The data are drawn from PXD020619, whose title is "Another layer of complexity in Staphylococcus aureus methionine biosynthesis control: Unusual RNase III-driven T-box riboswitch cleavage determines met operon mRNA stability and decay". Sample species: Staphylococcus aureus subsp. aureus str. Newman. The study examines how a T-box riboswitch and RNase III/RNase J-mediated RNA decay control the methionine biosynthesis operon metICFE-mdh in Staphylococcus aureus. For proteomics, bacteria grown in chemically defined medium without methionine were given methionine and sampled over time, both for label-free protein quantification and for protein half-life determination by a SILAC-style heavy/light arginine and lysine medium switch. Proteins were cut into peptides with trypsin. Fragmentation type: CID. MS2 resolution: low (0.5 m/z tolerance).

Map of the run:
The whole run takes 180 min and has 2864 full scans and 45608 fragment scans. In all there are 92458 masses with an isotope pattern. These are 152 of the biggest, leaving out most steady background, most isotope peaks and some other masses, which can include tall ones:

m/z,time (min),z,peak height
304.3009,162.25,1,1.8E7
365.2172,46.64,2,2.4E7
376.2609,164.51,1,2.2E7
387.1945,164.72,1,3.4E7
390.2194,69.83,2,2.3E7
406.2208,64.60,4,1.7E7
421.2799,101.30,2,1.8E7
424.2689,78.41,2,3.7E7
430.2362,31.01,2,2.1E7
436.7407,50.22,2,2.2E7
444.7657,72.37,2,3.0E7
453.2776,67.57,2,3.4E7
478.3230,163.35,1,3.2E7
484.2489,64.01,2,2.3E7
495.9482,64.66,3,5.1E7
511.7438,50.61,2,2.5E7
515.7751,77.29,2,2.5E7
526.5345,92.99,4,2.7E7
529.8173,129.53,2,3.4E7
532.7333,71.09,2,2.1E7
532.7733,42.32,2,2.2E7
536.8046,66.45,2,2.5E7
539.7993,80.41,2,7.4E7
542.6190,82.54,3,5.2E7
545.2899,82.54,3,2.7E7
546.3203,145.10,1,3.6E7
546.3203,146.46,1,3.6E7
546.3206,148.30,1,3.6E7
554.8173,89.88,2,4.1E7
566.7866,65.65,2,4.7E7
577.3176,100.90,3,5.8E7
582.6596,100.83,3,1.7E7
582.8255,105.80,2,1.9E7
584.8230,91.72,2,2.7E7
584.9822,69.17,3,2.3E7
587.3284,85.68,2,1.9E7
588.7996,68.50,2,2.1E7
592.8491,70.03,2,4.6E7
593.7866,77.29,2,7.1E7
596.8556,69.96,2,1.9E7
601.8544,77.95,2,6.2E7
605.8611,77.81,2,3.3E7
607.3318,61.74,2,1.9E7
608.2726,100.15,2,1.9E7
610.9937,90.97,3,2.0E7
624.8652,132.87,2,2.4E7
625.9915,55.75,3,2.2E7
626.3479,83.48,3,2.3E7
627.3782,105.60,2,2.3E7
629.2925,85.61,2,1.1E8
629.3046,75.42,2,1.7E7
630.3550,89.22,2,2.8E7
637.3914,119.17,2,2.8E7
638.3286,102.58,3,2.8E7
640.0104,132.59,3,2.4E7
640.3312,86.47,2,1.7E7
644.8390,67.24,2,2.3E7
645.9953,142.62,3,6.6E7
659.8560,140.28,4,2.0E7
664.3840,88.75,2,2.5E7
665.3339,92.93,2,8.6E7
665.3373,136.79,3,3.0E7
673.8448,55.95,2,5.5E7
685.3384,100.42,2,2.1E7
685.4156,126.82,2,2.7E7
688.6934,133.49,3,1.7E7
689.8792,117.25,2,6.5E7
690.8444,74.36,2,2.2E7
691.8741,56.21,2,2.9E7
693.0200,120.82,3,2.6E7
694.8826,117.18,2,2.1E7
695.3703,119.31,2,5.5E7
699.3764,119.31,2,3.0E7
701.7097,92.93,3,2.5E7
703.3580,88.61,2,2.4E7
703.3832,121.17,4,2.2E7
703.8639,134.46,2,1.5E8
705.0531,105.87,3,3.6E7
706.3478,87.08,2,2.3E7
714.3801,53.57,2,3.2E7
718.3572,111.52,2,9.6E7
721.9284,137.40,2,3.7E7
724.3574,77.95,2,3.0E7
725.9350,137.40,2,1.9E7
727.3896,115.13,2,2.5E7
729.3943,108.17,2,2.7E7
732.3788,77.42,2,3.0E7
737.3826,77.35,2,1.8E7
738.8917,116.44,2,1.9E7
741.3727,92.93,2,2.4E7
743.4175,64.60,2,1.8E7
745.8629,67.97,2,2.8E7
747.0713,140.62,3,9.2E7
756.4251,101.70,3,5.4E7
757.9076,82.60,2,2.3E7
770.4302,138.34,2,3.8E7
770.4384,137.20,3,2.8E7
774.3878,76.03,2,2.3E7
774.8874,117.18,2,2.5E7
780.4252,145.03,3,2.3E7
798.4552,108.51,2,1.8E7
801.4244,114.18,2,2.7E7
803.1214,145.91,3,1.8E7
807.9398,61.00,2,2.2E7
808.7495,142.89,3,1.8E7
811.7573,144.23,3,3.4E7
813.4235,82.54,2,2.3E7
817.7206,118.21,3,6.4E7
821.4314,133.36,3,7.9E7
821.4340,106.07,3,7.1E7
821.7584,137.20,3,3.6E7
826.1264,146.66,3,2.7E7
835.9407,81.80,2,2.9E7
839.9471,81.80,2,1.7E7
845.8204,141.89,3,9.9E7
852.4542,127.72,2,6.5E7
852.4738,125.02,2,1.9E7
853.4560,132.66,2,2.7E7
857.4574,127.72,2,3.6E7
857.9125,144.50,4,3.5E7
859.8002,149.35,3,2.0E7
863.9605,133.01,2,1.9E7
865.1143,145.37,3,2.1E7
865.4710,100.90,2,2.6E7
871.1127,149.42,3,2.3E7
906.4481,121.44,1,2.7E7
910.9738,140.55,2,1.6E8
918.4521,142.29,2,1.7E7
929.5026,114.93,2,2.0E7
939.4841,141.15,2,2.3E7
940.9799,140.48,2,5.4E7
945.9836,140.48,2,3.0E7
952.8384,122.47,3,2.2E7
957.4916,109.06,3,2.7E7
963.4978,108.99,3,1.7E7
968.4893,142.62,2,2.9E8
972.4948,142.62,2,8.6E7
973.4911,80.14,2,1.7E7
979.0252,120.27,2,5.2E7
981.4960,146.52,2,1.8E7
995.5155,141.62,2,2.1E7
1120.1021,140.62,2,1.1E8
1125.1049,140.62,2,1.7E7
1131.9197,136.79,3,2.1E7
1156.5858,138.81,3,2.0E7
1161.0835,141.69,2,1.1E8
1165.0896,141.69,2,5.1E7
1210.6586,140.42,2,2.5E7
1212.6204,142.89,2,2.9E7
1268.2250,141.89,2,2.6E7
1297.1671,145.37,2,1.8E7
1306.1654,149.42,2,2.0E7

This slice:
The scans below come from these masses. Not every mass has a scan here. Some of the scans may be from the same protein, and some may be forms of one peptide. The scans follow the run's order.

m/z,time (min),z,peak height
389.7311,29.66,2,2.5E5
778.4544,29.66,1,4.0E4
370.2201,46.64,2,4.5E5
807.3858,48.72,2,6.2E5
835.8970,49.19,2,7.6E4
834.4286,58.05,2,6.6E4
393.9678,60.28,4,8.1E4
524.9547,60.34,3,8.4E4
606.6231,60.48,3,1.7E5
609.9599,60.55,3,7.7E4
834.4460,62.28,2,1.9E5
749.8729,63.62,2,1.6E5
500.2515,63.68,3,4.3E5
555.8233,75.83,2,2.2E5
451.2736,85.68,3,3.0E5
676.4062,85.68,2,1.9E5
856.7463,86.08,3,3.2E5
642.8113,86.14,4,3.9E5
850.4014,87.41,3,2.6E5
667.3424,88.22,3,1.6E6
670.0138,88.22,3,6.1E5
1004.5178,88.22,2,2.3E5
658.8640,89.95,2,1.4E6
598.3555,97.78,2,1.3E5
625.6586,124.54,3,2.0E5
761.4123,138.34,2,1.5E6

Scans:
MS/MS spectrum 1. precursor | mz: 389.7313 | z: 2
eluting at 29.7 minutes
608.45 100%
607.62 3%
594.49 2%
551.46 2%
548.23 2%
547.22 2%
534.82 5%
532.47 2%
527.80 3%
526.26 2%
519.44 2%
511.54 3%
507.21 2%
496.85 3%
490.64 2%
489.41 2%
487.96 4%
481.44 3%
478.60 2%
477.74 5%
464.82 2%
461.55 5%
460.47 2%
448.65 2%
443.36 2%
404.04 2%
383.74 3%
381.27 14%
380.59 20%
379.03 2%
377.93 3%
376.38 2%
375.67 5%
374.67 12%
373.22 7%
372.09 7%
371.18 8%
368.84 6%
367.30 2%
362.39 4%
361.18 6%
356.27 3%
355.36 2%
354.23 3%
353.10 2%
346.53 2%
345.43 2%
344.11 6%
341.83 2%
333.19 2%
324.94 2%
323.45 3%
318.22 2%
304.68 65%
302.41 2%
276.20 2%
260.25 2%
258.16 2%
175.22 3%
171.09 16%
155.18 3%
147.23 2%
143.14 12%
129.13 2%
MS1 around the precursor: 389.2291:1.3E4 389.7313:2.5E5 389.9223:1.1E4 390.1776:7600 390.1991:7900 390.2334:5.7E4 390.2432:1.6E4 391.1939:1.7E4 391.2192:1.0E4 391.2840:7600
Annotated peaks: 608.45 -> y5+; 304.68 -> y5++; 380.59 -> prec-H2O++; 171.09 -> b2+; 143.14 -> a2+; 155.18 -> y1+
Call: AVPNELK[+8.0142] (85%)
From: Glycine cleavage system H protein (gcvH, A6QFB6)

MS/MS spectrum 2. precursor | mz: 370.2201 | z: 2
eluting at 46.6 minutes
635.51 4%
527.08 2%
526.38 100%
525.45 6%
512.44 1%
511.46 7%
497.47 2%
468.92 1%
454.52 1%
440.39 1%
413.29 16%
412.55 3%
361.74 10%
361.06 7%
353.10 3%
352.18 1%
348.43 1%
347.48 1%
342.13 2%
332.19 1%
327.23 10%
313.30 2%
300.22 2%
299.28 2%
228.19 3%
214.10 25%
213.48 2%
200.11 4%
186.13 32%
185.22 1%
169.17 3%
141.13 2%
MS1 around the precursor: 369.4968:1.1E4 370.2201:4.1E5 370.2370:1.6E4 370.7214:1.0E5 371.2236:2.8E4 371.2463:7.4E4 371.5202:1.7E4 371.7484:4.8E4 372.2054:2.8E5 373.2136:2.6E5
Annotated peaks: none made
Call: not identified

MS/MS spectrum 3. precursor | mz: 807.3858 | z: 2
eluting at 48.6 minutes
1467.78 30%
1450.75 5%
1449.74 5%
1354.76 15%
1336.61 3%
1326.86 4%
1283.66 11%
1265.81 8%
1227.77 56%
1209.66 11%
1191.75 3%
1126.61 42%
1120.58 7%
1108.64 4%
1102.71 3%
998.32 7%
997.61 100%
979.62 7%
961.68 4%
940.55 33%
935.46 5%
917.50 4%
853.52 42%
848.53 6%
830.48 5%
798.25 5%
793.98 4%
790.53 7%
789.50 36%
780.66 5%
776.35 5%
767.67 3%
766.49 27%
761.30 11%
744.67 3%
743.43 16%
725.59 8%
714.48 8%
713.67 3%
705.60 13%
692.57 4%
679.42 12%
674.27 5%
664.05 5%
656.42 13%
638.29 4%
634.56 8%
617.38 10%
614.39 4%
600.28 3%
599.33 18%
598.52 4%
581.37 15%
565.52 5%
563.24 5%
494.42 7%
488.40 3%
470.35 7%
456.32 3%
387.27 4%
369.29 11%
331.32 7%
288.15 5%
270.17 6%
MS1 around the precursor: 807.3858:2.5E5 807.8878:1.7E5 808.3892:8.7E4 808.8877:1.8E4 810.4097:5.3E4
Annotated peaks: 997.61 -> y10+; 1227.77 -> y12+; 853.52 -> y8+; 1126.61 -> y11+; 940.55 -> y9+; 1467.78 -> b15+; 766.49 -> y7+; 599.33 -> b6-H2O+; 743.43 -> b8-H2O+; 1354.76 -> b14+; 705.60 -> y14-H2O++; 656.42 -> b7-H2O+; 679.42 -> y6+; 761.30 -> b8+; 1209.66 -> y12-H2O+; 369.29 -> b4-H2O+; 1283.66 -> b13+; 617.38 -> b6+; 714.48 -> y14++; 1120.58 -> b12+; 470.35 -> b5-H2O+; 494.42 -> y4+; 331.32 -> y3+; 979.62 -> y10-H2O+; 270.17 -> b3-H2O+; 848.53 -> b9+; 1450.75 -> b15-NH3+; 674.27 -> b7+; 288.15 -> b3+; 565.52 -> y5+; 830.48 -> b9-H2O+; 1449.74 -> b15-H2O+; 664.05 -> y13++; 935.46 -> b10+; 387.27 -> b4+; 917.50 -> b10-H2O+; 1108.64 -> y11-H2O+; 1326.86 -> y13+; 614.39 -> y12++; 1336.61 -> b14-H2O+; 767.67 -> y7+ isotope; 488.40 -> b5+; 1102.71 -> b12-H2O+; 600.28 -> b6-H2O+ isotope
Call: GETVTEGSSSNAYAIK (99%)
From: D-alanine aminotransferase (dat, P63511)

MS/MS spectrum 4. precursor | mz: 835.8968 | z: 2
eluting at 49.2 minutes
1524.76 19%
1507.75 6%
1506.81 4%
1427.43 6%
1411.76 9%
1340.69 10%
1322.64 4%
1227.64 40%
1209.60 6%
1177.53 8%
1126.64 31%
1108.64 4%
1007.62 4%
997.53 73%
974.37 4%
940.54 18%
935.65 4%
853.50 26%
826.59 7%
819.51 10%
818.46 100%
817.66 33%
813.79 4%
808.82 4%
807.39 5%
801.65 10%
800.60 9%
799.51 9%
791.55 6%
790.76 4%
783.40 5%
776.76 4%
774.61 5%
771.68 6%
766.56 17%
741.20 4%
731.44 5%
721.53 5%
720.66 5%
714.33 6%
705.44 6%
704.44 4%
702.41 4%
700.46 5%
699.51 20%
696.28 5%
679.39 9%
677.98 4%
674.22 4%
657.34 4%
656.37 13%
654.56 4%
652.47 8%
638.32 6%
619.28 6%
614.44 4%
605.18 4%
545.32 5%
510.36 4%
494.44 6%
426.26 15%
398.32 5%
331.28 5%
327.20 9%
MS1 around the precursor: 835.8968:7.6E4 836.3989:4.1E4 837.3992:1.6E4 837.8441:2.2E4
Relative to scan 3, the neutral mass is about 57.02 Da heavier. The peaks in common include scan 3's y6+, y7+, y8+, y9+, y10+, y11+, y12+ and y12++. Shifted by that mass: scan 3's b5+ to 545.32, b6+ to 674.22, b7+ to 731.44, b8+ to 818.46, b12+ to 1177.53.
Annotated peaks: 818.46 -> b8+; 997.53 -> y10+; 1227.64 -> y12+; 1126.64 -> y11+; 853.50 -> y8+; 1524.76 -> b15+; 940.54 -> y9+; 766.56 -> y7+; 426.26 -> b4-H2O+; 656.37 -> b6-H2O+; 819.51 -> b8+ isotope; 1340.69 -> b13+; 327.20 -> b3-H2O+; 679.39 -> y6+; 1411.76 -> b14+; 1177.53 -> b12+; 1209.60 -> y12-H2O+; 494.44 -> y4+; 1507.75 -> b15-NH3+; 545.32 -> b5+; 331.28 -> y3+; 731.44 -> b7+; 674.22 -> b6+; 1108.64 -> y11-H2O+; 1322.64 -> b13-H2O+; 1506.81 -> b15-H2O+; 614.44 -> y12++
Call: [+57.0215]-GETVTEGSSSNAYAIK (65%)
From: D-alanine aminotransferase (dat, P63511), if the peptide is right

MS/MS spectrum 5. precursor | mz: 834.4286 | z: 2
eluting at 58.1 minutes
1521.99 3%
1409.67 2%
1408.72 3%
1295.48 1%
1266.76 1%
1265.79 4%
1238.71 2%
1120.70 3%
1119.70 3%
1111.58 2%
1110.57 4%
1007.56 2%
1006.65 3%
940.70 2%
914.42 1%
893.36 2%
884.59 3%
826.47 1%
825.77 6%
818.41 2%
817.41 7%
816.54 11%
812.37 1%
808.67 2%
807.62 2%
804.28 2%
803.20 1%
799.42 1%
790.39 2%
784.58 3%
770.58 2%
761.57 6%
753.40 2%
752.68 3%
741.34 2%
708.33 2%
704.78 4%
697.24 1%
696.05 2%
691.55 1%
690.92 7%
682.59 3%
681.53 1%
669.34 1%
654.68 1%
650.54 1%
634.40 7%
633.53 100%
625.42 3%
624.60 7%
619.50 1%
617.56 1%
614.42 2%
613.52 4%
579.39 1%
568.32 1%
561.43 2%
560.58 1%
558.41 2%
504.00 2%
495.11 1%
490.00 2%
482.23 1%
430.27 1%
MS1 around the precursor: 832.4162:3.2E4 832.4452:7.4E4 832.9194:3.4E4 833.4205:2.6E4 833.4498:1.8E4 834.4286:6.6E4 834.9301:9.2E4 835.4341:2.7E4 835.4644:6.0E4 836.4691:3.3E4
Annotated peaks: 633.53 -> y11++; 690.92 -> y12++; 761.57 -> b13++; 1265.79 -> y11+; 1110.57 -> b9+; 1521.99 -> b13+; 884.59 -> b7+; 784.58 -> y7+; 1408.72 -> b12+; 1409.67 -> b12+ isotope; 940.70 -> y8+; 1111.58 -> b9+ isotope; 1266.76 -> y11+ isotope
Call: WTDPNNRPEQGLLK (99%)
From: 3-isopropylmalate dehydrogenase (leuB, P65100)

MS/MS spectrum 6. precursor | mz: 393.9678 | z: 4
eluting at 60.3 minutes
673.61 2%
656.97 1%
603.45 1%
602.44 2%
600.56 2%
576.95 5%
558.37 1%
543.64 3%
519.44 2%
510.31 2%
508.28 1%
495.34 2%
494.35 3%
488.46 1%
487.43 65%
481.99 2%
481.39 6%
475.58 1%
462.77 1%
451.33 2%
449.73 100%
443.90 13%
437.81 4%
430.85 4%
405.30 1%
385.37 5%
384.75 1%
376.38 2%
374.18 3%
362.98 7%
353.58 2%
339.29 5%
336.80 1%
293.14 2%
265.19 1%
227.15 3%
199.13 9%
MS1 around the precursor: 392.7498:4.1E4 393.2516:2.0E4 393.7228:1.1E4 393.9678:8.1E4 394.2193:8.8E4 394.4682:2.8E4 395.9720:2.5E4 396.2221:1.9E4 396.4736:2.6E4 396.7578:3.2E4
Annotated peaks: 449.73 -> y12+++; 487.43 -> y4+; 443.90 -> y12-H2O+++ or y12-NH3+++; 199.13 -> a2+; 576.95 -> y10++; 227.15 -> b2+; 374.18 -> y3+; 451.33 -> b8++; 600.56 -> b11++; 519.44 -> y9++; 488.46 -> y4+ isotope
Call: LIGHDIDHNALLNK (99%)
From: RecJ-like phosphoesterase (NWMN_1598, A0A0H3K906)

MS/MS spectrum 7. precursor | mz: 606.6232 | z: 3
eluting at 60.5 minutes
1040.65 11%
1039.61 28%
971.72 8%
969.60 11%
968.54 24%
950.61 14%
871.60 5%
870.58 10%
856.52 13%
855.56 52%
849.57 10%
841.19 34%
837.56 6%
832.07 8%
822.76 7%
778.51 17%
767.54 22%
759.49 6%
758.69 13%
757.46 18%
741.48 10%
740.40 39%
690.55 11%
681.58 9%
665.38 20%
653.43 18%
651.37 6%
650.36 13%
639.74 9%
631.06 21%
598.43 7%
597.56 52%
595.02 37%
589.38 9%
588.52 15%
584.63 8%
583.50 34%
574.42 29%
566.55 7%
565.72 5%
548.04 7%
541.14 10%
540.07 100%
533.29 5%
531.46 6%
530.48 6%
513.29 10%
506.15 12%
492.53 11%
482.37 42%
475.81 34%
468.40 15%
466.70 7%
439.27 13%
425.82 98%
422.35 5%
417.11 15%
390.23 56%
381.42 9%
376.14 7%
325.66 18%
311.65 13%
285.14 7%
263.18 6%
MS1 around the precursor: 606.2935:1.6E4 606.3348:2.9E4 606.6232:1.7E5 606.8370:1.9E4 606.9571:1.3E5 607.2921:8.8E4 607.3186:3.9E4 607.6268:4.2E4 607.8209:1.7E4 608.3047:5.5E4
Annotated peaks: 540.07 -> b9++; 425.82 -> b7++; 390.23 -> b6++; 855.56 -> y7+; 482.37 -> b8++; 740.40 -> y6+; 583.50 -> b10++; 841.19 -> y14++; 475.81 -> y8-H2O++; 574.42 -> b10-H2O++; 1039.61 -> y9+; 968.54 -> y8+; 767.54 -> y13++; 631.06 -> b11-H2O++; 325.66 -> b5++; 653.43 -> y5+; 856.52 -> y7+ isotope; 439.27 -> y3+; 650.36 -> b5+; 1040.65 -> y9+ isotope; 969.60 -> y8+ isotope; 690.55 -> b12++; 741.48 -> y6+ isotope; 513.29 -> b4+; 681.58 -> b12-H2O++; 639.74 -> b11++; 832.07 -> y14-H2O++; 285.14 -> b2+; 651.37 -> b5+ isotope; 422.35 -> y3-NH3+
Call: HFNNHEALDSLTYTR (99%)
From: 3-isopropylmalate dehydrogenase (leuB, P65100)

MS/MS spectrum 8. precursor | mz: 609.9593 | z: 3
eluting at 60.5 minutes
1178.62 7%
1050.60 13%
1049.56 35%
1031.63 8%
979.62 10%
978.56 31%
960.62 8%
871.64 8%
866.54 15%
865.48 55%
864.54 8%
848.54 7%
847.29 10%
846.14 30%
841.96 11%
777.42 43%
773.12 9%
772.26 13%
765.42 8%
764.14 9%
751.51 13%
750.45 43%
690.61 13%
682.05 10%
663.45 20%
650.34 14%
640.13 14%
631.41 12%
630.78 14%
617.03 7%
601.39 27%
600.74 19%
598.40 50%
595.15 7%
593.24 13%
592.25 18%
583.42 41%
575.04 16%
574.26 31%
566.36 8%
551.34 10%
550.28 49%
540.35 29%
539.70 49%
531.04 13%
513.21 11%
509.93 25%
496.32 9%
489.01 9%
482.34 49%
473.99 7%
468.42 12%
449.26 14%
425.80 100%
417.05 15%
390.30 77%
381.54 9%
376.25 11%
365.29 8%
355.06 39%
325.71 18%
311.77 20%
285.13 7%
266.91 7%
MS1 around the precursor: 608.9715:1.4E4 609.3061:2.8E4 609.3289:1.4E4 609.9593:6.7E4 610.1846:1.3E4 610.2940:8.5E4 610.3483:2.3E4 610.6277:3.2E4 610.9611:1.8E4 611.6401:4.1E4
Against scan 7, this peptide measures about 10.01 Da heavier. Shared peaks include scan 7's b5++, b6++, b7++, b8++, b9++, b10++, b11++ and b12++. Shifted by that mass: that scan's y3+ to 449.26, y5+ to 663.45, y6+ to 750.45, y7+ to 865.48, y8+ to 978.56.
Annotated peaks: 425.80 -> b7++; 390.30 -> b6++; 865.48 -> y7+; 539.70 -> b9++; 482.34 -> b8++; 550.28 -> y4+; 750.45 -> y6+; 583.42 -> b10++; 1049.56 -> y9+; 574.26 -> b10-H2O++; 978.56 -> y8+; 846.14 -> y14++; 663.45 -> y5+; 325.71 -> b5++; 866.54 -> y7+ isotope; 640.13 -> b11++; 449.26 -> y3+; 650.34 -> b5+; 1050.60 -> y9+ isotope; 772.26 -> b13++ or y13++; 690.61 -> b12++; 751.51 -> y6+ isotope; 513.21 -> b4+; 551.34 -> y4+ isotope; 979.62 -> y8+ isotope; 496.32 -> b4-NH3+; 1031.63 -> y9-H2O+; 285.13 -> b2+; 1178.62 -> y10+
Call: HFNNHEALDSLTYTR[+10.0083] (99%)
From: 3-isopropylmalate dehydrogenase (leuB, P65100)

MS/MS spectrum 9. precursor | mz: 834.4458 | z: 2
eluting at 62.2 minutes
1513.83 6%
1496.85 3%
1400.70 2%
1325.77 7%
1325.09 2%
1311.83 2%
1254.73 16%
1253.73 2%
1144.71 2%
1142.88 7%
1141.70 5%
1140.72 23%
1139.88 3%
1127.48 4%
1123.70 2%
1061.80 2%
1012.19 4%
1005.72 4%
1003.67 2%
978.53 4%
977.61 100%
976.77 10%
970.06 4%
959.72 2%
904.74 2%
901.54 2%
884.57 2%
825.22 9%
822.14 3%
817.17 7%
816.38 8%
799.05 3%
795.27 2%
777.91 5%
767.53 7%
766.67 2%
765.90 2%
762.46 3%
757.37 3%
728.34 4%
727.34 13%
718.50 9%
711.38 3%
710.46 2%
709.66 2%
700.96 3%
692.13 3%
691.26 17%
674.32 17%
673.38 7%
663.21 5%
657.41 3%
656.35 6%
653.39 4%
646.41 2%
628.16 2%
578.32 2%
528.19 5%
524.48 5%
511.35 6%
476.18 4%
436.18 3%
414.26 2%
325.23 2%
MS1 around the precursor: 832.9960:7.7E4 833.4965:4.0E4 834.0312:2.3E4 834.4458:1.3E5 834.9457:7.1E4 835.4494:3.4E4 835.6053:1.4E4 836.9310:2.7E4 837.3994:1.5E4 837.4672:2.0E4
Annotated peaks: 977.61 -> y9+; 1140.72 -> y10+; 691.26 -> b6+; 674.32 -> b6-NH3+; 1254.73 -> y11+; 727.34 -> y13++; 825.22 -> prec-H2O++; 718.50 -> y13-H2O++; 767.53 -> y7+; 1325.77 -> y12+; 673.38 -> b6-H2O+; 511.35 -> b5-NH3+; 1513.83 -> b14+; 1141.70 -> y10+ isotope; 524.48 -> y5+; 528.19 -> b5+; 978.53 -> y9+ isotope; 653.39 -> y6+; 692.13 -> b6+ isotope; 1496.85 -> b14-NH3+; 901.54 -> b8+; 1400.70 -> b13+; 414.26 -> b4+; 1311.83 -> b12-H2O+; 1123.70 -> y10-NH3+; 884.57 -> b8-NH3+; 1144.71 -> b10+; 325.23 -> b3-H2O+
Call: ITQANYPLNEGQAIK[+8.0142] (99%)
From: Threonylcarbamoyladenosine tRNA methylthiotransferase MtaB (NWMN_1479, A0A0H3K8E8)

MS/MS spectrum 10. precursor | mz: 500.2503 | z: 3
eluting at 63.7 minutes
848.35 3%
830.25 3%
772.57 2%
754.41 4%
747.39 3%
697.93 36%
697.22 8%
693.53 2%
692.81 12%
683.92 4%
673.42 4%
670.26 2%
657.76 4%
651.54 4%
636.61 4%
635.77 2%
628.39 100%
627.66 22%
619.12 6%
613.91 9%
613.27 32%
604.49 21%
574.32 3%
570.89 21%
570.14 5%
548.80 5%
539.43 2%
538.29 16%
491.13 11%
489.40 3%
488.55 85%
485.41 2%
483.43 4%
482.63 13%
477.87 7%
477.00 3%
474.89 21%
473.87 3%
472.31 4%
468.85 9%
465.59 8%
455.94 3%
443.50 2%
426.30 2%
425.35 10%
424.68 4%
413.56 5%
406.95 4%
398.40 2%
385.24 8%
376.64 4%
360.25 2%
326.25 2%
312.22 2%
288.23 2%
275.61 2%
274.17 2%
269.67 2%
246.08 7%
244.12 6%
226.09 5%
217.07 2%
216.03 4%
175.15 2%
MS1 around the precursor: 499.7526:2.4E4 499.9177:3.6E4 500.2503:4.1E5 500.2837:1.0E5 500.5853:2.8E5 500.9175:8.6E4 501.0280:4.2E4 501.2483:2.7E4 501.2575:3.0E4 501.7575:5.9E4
Annotated peaks: 613.27 -> y10++; 604.49 -> y10-H2O++; 538.29 -> y4+; 491.13 -> y8++; 425.35 -> y3+; 385.24 -> b3-H2O+; 548.80 -> y9++; 651.54 -> y5+; 848.35 -> b7+; 747.39 -> b6+; 274.17 -> b2+; 312.22 -> y2+; 426.30 -> y3+ isotope; 539.43 -> y4+ isotope; 175.15 -> y1+
Call: C[+57.0215]IEDNDTIIIHR (99%)
From: RecJ-like phosphoesterase (NWMN_1598, A0A0H3K906)

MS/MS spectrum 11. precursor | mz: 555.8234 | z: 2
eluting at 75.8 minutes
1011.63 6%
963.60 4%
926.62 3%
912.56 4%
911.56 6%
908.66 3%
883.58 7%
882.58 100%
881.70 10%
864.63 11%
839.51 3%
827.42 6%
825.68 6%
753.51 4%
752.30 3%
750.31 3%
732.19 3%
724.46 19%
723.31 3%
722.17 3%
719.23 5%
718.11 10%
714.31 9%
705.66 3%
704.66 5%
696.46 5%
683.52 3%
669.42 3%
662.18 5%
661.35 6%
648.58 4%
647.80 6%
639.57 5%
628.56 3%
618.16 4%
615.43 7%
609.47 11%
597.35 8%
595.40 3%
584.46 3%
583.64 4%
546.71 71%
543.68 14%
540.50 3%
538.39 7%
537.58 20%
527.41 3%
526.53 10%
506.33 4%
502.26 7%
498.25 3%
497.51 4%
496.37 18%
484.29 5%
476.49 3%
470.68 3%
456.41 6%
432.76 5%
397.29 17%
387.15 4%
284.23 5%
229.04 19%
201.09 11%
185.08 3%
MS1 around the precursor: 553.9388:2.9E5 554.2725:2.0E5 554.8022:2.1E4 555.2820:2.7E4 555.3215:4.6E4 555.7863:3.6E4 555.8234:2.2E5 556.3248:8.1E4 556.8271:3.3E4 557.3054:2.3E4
Annotated peaks: 882.58 -> y8+; 546.71 -> prec-H2O++; 724.46 -> y6+; 229.04 -> b2+; 496.37 -> y4+; 397.29 -> y3+; 609.47 -> y5+; 864.63 -> y8-H2O+; 201.09 -> a2+; 714.31 -> b7+; 597.35 -> b6-H2O+; 883.58 -> y8+ isotope; 502.26 -> b5+; 615.43 -> b6+; 827.42 -> b8+; 1011.63 -> y9+; 284.23 -> y2+; 696.46 -> b7-H2O+; 484.29 -> b5-H2O+; 387.15 -> b4+; 506.33 -> y9++; 497.51 -> y4+ isotope; 185.08 -> y1+; 926.62 -> b9+
Call: VEGTDLVIVR[+10.0083] (99%)
From: 3-isopropylmalate dehydrogenase (leuB, P65100)

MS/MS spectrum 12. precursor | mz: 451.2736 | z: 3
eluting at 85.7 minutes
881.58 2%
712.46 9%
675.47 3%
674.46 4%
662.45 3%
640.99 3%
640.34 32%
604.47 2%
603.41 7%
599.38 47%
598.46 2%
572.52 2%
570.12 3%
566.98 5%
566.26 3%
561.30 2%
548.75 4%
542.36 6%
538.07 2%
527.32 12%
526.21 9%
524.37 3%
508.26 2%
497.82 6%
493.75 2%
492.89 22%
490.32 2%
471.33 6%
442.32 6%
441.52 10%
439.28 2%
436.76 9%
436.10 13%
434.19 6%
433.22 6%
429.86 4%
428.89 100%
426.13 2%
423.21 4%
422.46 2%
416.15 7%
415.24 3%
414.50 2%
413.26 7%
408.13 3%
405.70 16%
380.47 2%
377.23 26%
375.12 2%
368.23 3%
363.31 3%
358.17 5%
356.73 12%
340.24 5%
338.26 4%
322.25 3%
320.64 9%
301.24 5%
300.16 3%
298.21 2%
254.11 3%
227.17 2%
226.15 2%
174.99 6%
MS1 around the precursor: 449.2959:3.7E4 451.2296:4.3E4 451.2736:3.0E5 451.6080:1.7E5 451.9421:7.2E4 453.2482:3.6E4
Annotated peaks: 599.38 -> y7+; 640.34 -> b6+; 377.23 -> b7++; 405.70 -> b8++; 356.73 -> y8++; 527.32 -> b5+; 441.52 -> b9++; 526.21 -> b11++; 320.64 -> b6++; 712.46 -> y8+; 413.26 -> y9++; 603.41 -> b13++; 497.82 -> b10++; 542.36 -> y6+; 471.33 -> y5+; 340.24 -> y4-H2O+; 358.17 -> y4+; 301.24 -> y3+; 300.16 -> y7++; 524.37 -> y6-H2O+; 598.46 -> y13++; 881.58 -> b9+; 226.15 -> y2-H2O+
Call: RADAILLGAIGGPK (99%)
From: 3-isopropylmalate dehydrogenase (leuB, P65100)

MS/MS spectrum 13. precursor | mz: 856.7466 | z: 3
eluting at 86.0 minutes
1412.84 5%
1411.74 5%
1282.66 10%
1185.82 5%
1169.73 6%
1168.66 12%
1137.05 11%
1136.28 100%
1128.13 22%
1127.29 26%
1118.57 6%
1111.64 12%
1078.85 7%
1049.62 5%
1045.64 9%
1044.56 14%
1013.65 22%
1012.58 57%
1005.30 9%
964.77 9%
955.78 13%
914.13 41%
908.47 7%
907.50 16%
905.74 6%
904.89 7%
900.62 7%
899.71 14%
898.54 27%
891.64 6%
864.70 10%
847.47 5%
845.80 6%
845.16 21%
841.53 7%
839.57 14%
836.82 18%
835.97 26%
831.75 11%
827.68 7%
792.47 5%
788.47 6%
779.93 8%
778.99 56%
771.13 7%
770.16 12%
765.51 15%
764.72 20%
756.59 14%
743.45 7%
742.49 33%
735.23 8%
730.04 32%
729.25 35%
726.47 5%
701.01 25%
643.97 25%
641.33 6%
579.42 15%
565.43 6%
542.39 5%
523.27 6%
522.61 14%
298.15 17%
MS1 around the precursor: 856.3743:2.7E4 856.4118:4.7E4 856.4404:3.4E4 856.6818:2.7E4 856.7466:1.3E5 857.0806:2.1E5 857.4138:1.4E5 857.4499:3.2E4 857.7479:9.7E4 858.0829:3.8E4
Annotated peaks: 1136.28 -> b20++; 1012.58 -> y9+; 778.99 -> b13++; 914.13 -> b16++; 729.25 -> b12++; 742.49 -> y6+; 898.54 -> y8+; 1127.29 -> b20-H2O++; 835.97 -> b14++; 643.97 -> b10++; 701.01 -> b11++; 1013.65 -> y9+ isotope; 298.15 -> y2+; 907.50 -> b7+; 579.42 -> b9++; 1044.56 -> b8+; 899.71 -> y8+ isotope; 1111.64 -> y10+; 1168.66 -> y11+; 770.16 -> b13-H2O++; 831.75 -> y15++; 864.70 -> b15++; 1282.66 -> y12+; 1045.64 -> b8+ isotope; 964.77 -> b17++; 735.23 -> y19+++; 1078.85 -> b19++; 743.45 -> y6+ isotope; 841.53 -> y7+; 908.47 -> b7+ isotope; 641.33 -> y5+; 1169.73 -> y11+ isotope; 1412.84 -> y13+ isotope; 542.39 -> y4+; 1411.74 -> y13+; 792.47 -> b6+
Call: SYDR[+10.0083]PYDHLENGVNGVTVEDIR[+10.0083] (99%)
From: D-alanine aminotransferase (dat, P63511)

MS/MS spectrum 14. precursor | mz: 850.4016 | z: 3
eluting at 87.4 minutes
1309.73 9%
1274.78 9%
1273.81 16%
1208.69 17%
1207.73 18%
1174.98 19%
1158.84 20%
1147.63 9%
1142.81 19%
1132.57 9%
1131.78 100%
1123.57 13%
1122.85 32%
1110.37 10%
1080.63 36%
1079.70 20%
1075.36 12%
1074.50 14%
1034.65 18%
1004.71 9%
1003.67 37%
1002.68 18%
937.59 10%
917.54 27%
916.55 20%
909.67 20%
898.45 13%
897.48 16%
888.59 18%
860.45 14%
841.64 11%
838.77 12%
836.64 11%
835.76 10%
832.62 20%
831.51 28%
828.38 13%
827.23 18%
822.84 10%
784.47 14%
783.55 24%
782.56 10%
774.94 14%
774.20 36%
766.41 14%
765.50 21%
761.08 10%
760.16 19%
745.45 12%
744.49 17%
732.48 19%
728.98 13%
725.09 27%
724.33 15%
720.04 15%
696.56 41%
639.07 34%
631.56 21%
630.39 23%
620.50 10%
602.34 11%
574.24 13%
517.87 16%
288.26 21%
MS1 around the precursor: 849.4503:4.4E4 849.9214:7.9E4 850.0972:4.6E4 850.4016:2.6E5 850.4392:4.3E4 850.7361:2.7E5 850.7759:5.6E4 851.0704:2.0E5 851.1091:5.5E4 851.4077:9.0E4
Annotated peaks: 1131.78 -> b20++; 696.56 -> b11++; 774.20 -> b13++; 639.07 -> b10++; 1122.85 -> b20-H2O++; 831.51 -> y7+; 725.09 -> b12++; 765.50 -> b13-H2O++ or b6-NH3+; 288.26 -> y2+; 909.67 -> b16++; 732.48 -> y6+; 827.23 -> y15++; 888.59 -> y8+; 1034.65 -> b8+; 1002.68 -> y9+; 897.48 -> b7+; 1273.81 -> y12+; 517.87 -> b8++; 602.34 -> b5-NH3+; 782.56 -> b6+; 1147.63 -> b9+; 1274.78 -> y12+ isotope
Call: SYDRPYDHLEN[+0.9840]GVNGVTVEDIR (80%); or SYDRPYDHLENGVN[+0.9840]GVTVEDIR (20%)
Same sequence; the site is what is uncertain.
From: D-alanine aminotransferase (dat, P63511)

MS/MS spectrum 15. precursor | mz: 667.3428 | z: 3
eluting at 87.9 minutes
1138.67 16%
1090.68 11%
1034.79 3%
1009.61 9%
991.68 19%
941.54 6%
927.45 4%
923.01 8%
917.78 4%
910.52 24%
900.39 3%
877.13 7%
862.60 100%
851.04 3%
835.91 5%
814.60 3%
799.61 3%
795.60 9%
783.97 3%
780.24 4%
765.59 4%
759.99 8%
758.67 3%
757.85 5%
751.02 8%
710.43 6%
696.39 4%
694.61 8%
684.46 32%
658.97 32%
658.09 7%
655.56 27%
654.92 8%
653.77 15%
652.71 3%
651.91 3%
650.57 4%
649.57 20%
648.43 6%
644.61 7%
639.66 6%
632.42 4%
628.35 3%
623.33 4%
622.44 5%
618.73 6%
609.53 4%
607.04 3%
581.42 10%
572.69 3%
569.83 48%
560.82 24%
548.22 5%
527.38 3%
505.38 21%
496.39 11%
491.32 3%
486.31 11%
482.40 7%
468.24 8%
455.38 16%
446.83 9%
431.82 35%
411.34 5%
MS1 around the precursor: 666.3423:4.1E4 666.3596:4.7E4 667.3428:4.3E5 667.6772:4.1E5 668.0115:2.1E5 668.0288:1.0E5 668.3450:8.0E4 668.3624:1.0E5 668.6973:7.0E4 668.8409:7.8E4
Annotated peaks: 862.60 -> y8+; 569.83 -> b10++; 431.82 -> y8++; 658.97 -> y12++; 684.46 -> b6+; 560.82 -> b10-H2O++; 910.52 -> b8+; 505.38 -> b9++; 991.68 -> y9+; 1138.67 -> b10+; 653.77 -> b12++; 496.39 -> y9++ or b9-H2O++; 1090.68 -> y10+; 486.31 -> b4+; 581.42 -> y5+; 795.60 -> b15++; 1009.61 -> b9+; 468.24 -> b4-H2O+; 694.61 -> y6+; 759.99 -> b14++; 877.13 -> b16++; 482.40 -> y4+; 710.43 -> b13++; 411.34 -> y3+; 765.59 -> y7+
Call: NHSFPTPEVEPAIVAYTK (99%)
From: D-alanine aminotransferase (dat, P63511)

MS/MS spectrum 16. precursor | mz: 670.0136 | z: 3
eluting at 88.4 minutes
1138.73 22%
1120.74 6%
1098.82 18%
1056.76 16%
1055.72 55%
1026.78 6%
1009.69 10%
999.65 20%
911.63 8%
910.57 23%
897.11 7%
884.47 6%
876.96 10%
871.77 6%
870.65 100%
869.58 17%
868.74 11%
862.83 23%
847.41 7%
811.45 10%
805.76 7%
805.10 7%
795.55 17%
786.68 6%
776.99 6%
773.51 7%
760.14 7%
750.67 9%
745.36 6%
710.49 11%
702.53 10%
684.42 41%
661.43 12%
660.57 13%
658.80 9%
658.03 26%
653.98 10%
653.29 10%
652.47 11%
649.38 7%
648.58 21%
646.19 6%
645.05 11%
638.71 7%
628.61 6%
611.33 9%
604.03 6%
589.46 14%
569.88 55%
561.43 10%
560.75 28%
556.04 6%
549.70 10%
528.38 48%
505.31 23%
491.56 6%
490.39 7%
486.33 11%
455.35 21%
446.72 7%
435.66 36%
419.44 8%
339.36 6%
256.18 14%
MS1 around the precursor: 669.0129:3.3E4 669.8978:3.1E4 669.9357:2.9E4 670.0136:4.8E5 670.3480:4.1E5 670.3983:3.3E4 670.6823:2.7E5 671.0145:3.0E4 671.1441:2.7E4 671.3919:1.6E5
Relative to scan 15, this peptide measures about 8.01 Da heavier. Shared peaks include scan 15's b9+, b9++, b10+, b10++, b13++, b14++, b15++ and b16++. Shifted by that mass: scan 15's y3+ to 419.44, y4+ to 490.39, y5+ to 589.46, y6+ to 702.53, y7+ to 773.51.
Annotated peaks: 870.65 -> y8+; 569.88 -> b10++; 684.42 -> b6+; 910.57 -> b8+; 505.31 -> b9++; 1138.73 -> b10+; 999.65 -> y9+; 1098.82 -> y10+; 795.55 -> b15++; 589.46 -> y5+; 256.18 -> y2+; 486.33 -> b4+; 645.05 -> b12-H2O++; 710.49 -> b13++; 876.96 -> b16++; 653.98 -> b12++ or y12-H2O++; 1009.69 -> b9+; 702.53 -> y6+; 419.44 -> y3+; 911.63 -> b8+ isotope; 490.39 -> y4+; 760.14 -> b14++; 773.51 -> y7+; 786.68 -> b15-H2O++; 339.36 -> b3+; 871.77 -> y8+ isotope
Call: NHSFPTPEVEPAIVAYTK[+8.0142] (99%)
From: D-alanine aminotransferase (dat, P63511)

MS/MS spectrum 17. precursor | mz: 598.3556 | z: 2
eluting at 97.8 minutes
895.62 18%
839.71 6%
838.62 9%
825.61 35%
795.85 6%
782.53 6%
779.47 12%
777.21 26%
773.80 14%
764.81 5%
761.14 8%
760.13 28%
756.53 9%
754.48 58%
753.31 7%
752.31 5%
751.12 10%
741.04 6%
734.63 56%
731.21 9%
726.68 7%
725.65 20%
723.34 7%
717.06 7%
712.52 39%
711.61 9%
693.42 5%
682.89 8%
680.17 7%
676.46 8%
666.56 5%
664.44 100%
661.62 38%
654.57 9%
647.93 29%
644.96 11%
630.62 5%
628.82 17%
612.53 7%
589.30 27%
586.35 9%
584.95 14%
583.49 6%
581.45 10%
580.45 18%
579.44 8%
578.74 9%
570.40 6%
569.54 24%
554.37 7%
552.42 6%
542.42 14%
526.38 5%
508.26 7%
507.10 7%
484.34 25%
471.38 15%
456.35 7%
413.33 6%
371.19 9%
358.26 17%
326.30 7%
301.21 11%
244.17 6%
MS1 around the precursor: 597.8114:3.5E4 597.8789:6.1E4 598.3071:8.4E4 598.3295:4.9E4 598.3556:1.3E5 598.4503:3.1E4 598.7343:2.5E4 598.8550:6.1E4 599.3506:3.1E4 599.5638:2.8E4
Compared with scan 12, the neutral mass is about 156.10 Da lighter. The peaks in common include that scan's y3+, y4+, y5+, y6+, y8+ and y9++. Shifted by that mass: that scan's b5+ to 371.19 (b4+ here), b6+ to 484.34 (b5+ here).
Annotated peaks: 712.52 -> y8+; 825.61 -> y9+; 589.30 -> prec-H2O++; 484.34 -> b5+; 895.62 -> b10+; 358.26 -> y4+; 471.38 -> y5+; 542.42 -> y6+; 301.21 -> y3+; 654.57 -> b7+; 371.19 -> b4+; 838.62 -> b9+; 579.44 -> b6-H2O+; 456.35 -> a5+; 839.71 -> b9+ isotope; 413.33 -> y9++; 244.17 -> y2+
Call: ADAILLGAIGGPK (99%)
From: 3-isopropylmalate dehydrogenase (leuB, P65100)

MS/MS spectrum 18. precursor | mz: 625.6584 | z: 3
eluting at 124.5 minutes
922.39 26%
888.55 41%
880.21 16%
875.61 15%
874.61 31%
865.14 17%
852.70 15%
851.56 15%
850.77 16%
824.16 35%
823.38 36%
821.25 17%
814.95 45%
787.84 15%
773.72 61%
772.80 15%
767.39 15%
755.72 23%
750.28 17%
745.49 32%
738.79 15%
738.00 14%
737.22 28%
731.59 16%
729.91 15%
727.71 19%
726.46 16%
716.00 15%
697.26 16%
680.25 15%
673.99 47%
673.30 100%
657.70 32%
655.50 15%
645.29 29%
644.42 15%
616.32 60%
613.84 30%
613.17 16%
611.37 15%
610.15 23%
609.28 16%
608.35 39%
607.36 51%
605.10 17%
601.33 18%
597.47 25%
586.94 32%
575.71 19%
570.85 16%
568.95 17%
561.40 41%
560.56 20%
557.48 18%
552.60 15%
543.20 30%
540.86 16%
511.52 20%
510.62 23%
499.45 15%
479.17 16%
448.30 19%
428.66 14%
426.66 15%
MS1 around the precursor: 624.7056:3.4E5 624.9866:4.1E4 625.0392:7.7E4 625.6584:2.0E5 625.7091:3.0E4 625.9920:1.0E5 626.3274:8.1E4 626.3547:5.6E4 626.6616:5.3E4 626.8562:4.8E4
Annotated peaks: 673.30 -> b6+; 561.40 -> y5+; 888.55 -> y16++ or b8+; 657.70 -> b12++ or y12-H2O++; 745.49 -> y7+; 874.61 -> y8+; 448.30 -> y4+; 601.33 -> b11++; 865.14 -> b16++; 767.39 -> y14++; 875.61 -> y8+ isotope
Call: VEISDESQIEALLTAEK (50%); or VEISDESQLEALLTAEK (50%)
Mass alone cannot separate the I and L versions.
From: Glycine cleavage system H protein (gcvH, A6QFB6)

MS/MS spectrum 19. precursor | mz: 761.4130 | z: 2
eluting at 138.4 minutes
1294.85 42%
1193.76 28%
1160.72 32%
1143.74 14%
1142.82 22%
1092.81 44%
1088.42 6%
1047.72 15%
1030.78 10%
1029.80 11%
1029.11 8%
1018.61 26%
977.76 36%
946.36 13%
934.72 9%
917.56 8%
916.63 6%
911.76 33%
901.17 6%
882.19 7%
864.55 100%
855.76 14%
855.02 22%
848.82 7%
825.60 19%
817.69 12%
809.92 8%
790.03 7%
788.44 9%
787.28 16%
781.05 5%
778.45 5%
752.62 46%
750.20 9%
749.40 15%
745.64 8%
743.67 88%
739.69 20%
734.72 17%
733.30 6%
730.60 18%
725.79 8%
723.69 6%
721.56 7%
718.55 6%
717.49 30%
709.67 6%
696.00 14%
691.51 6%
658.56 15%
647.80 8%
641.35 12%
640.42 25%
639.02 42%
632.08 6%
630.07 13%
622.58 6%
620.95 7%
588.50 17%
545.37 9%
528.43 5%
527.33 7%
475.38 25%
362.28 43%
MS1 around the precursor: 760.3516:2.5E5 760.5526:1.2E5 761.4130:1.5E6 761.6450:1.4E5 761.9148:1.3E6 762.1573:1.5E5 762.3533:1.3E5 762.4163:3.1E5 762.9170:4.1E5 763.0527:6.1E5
Annotated peaks: 864.55 -> y7+; 752.62 -> prec-H2O++; 1092.81 -> y9+; 362.28 -> y3+; 1294.85 -> y11+; 977.76 -> y8+; 1160.72 -> b10+; 717.49 -> y6+; 1193.76 -> y10+; 475.38 -> y4+; 640.42 -> b6-H2O+; 1142.82 -> b10-H2O+; 588.50 -> y5+; 1047.72 -> b9+; 658.56 -> b6+; 696.00 -> y12-H2O++; 641.35 -> b6-H2O+ isotope; 545.37 -> b5+; 917.56 -> b8-NH3+; 527.33 -> b5-H2O+; 718.55 -> y6+ isotope; 916.63 -> b8-H2O+
Call: LNTTDIFEILSQK (99%)
From: 3-isopropylmalate dehydrogenase (leuB, P65100)

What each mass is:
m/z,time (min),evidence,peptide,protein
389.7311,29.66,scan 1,AVPNELK[+8.0142],gcvH
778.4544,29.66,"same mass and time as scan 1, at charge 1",AVPNELK[+8.0142],gcvH
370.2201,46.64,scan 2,no label,-
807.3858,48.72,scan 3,GETVTEGSSSNAYAIK,dat
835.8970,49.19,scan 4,[+57.0215]-GETVTEGSSSNAYAIK (uncertain),"dat, if the peptide is right"
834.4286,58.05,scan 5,WTDPNNRPEQGLLK,leuB
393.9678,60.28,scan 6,LIGHDIDHNALLNK,RecJ-like phosphoesterase (A0A0H3K906)
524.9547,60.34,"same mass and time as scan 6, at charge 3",LIGHDIDHNALLNK,RecJ-like phosphoesterase (A0A0H3K906)
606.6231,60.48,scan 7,HFNNHEALDSLTYTR,leuB
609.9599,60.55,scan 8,HFNNHEALDSLTYTR[+10.0083],leuB
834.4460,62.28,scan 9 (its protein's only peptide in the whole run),ITQANYPLNEGQAIK[+8.0142],Threonylcarbamoyladenosine tRNA methylthiotransferase MtaB (A0A0H3K8E8) (rests on one peptide)
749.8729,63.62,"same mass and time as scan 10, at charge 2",C[+57.0215]IEDNDTIIIHR,RecJ-like phosphoesterase (A0A0H3K906)
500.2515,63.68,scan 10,C[+57.0215]IEDNDTIIIHR,RecJ-like phosphoesterase (A0A0H3K906)
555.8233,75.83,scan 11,VEGTDLVIVR[+10.0083],leuB
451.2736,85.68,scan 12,RADAILLGAIGGPK,leuB
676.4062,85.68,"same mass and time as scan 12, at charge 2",RADAILLGAIGGPK,leuB
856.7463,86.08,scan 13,SYDR[+10.0083]PYDHLENGVNGVTVEDIR[+10.0083],dat
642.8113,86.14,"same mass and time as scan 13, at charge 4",SYDR[+10.0083]PYDHLENGVNGVTVEDIR[+10.0083],dat
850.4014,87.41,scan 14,SYDRPYDHLEN[+0.9840]GVNGVTVEDIR (site uncertain),dat
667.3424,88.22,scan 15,NHSFPTPEVEPAIVAYTK,dat
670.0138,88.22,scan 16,NHSFPTPEVEPAIVAYTK[+8.0142],dat
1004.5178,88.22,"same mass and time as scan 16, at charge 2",NHSFPTPEVEPAIVAYTK[+8.0142],dat
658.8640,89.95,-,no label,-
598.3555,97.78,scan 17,ADAILLGAIGGPK,leuB
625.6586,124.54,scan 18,VEISDESQIEALLTAEK (I or L uncertain),gcvH
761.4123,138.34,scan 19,LNTTDIFEILSQK,leuB

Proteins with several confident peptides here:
- Scans 1 and 18: 2 peptides of Glycine cleavage system H protein (gcvH, A6QFB6). These scans cover residues 2-8 and 103-119 of its 126 residues.
- Scans 3, 13, 14, 15 and 16: 3 peptides of D-alanine aminotransferase (dat, P63511). These scans cover residues 100-139 and 173-188 of its 282 residues. Scan 4 may belong here too.
- Scans 5, 7, 8, 11, 12, 17 and 19: 6 peptides of 3-isopropylmalate dehydrogenase (leuB, P65100). These scans cover residues 65-92, 123-132, 145-159 and 333-345 of its 348 residues.
- Scans 6 and 10: 2 peptides of RecJ-like phosphoesterase (NWMN_1598, A0A0H3K906). These scans cover residues 11-22 and 178-191 of its 313 residues.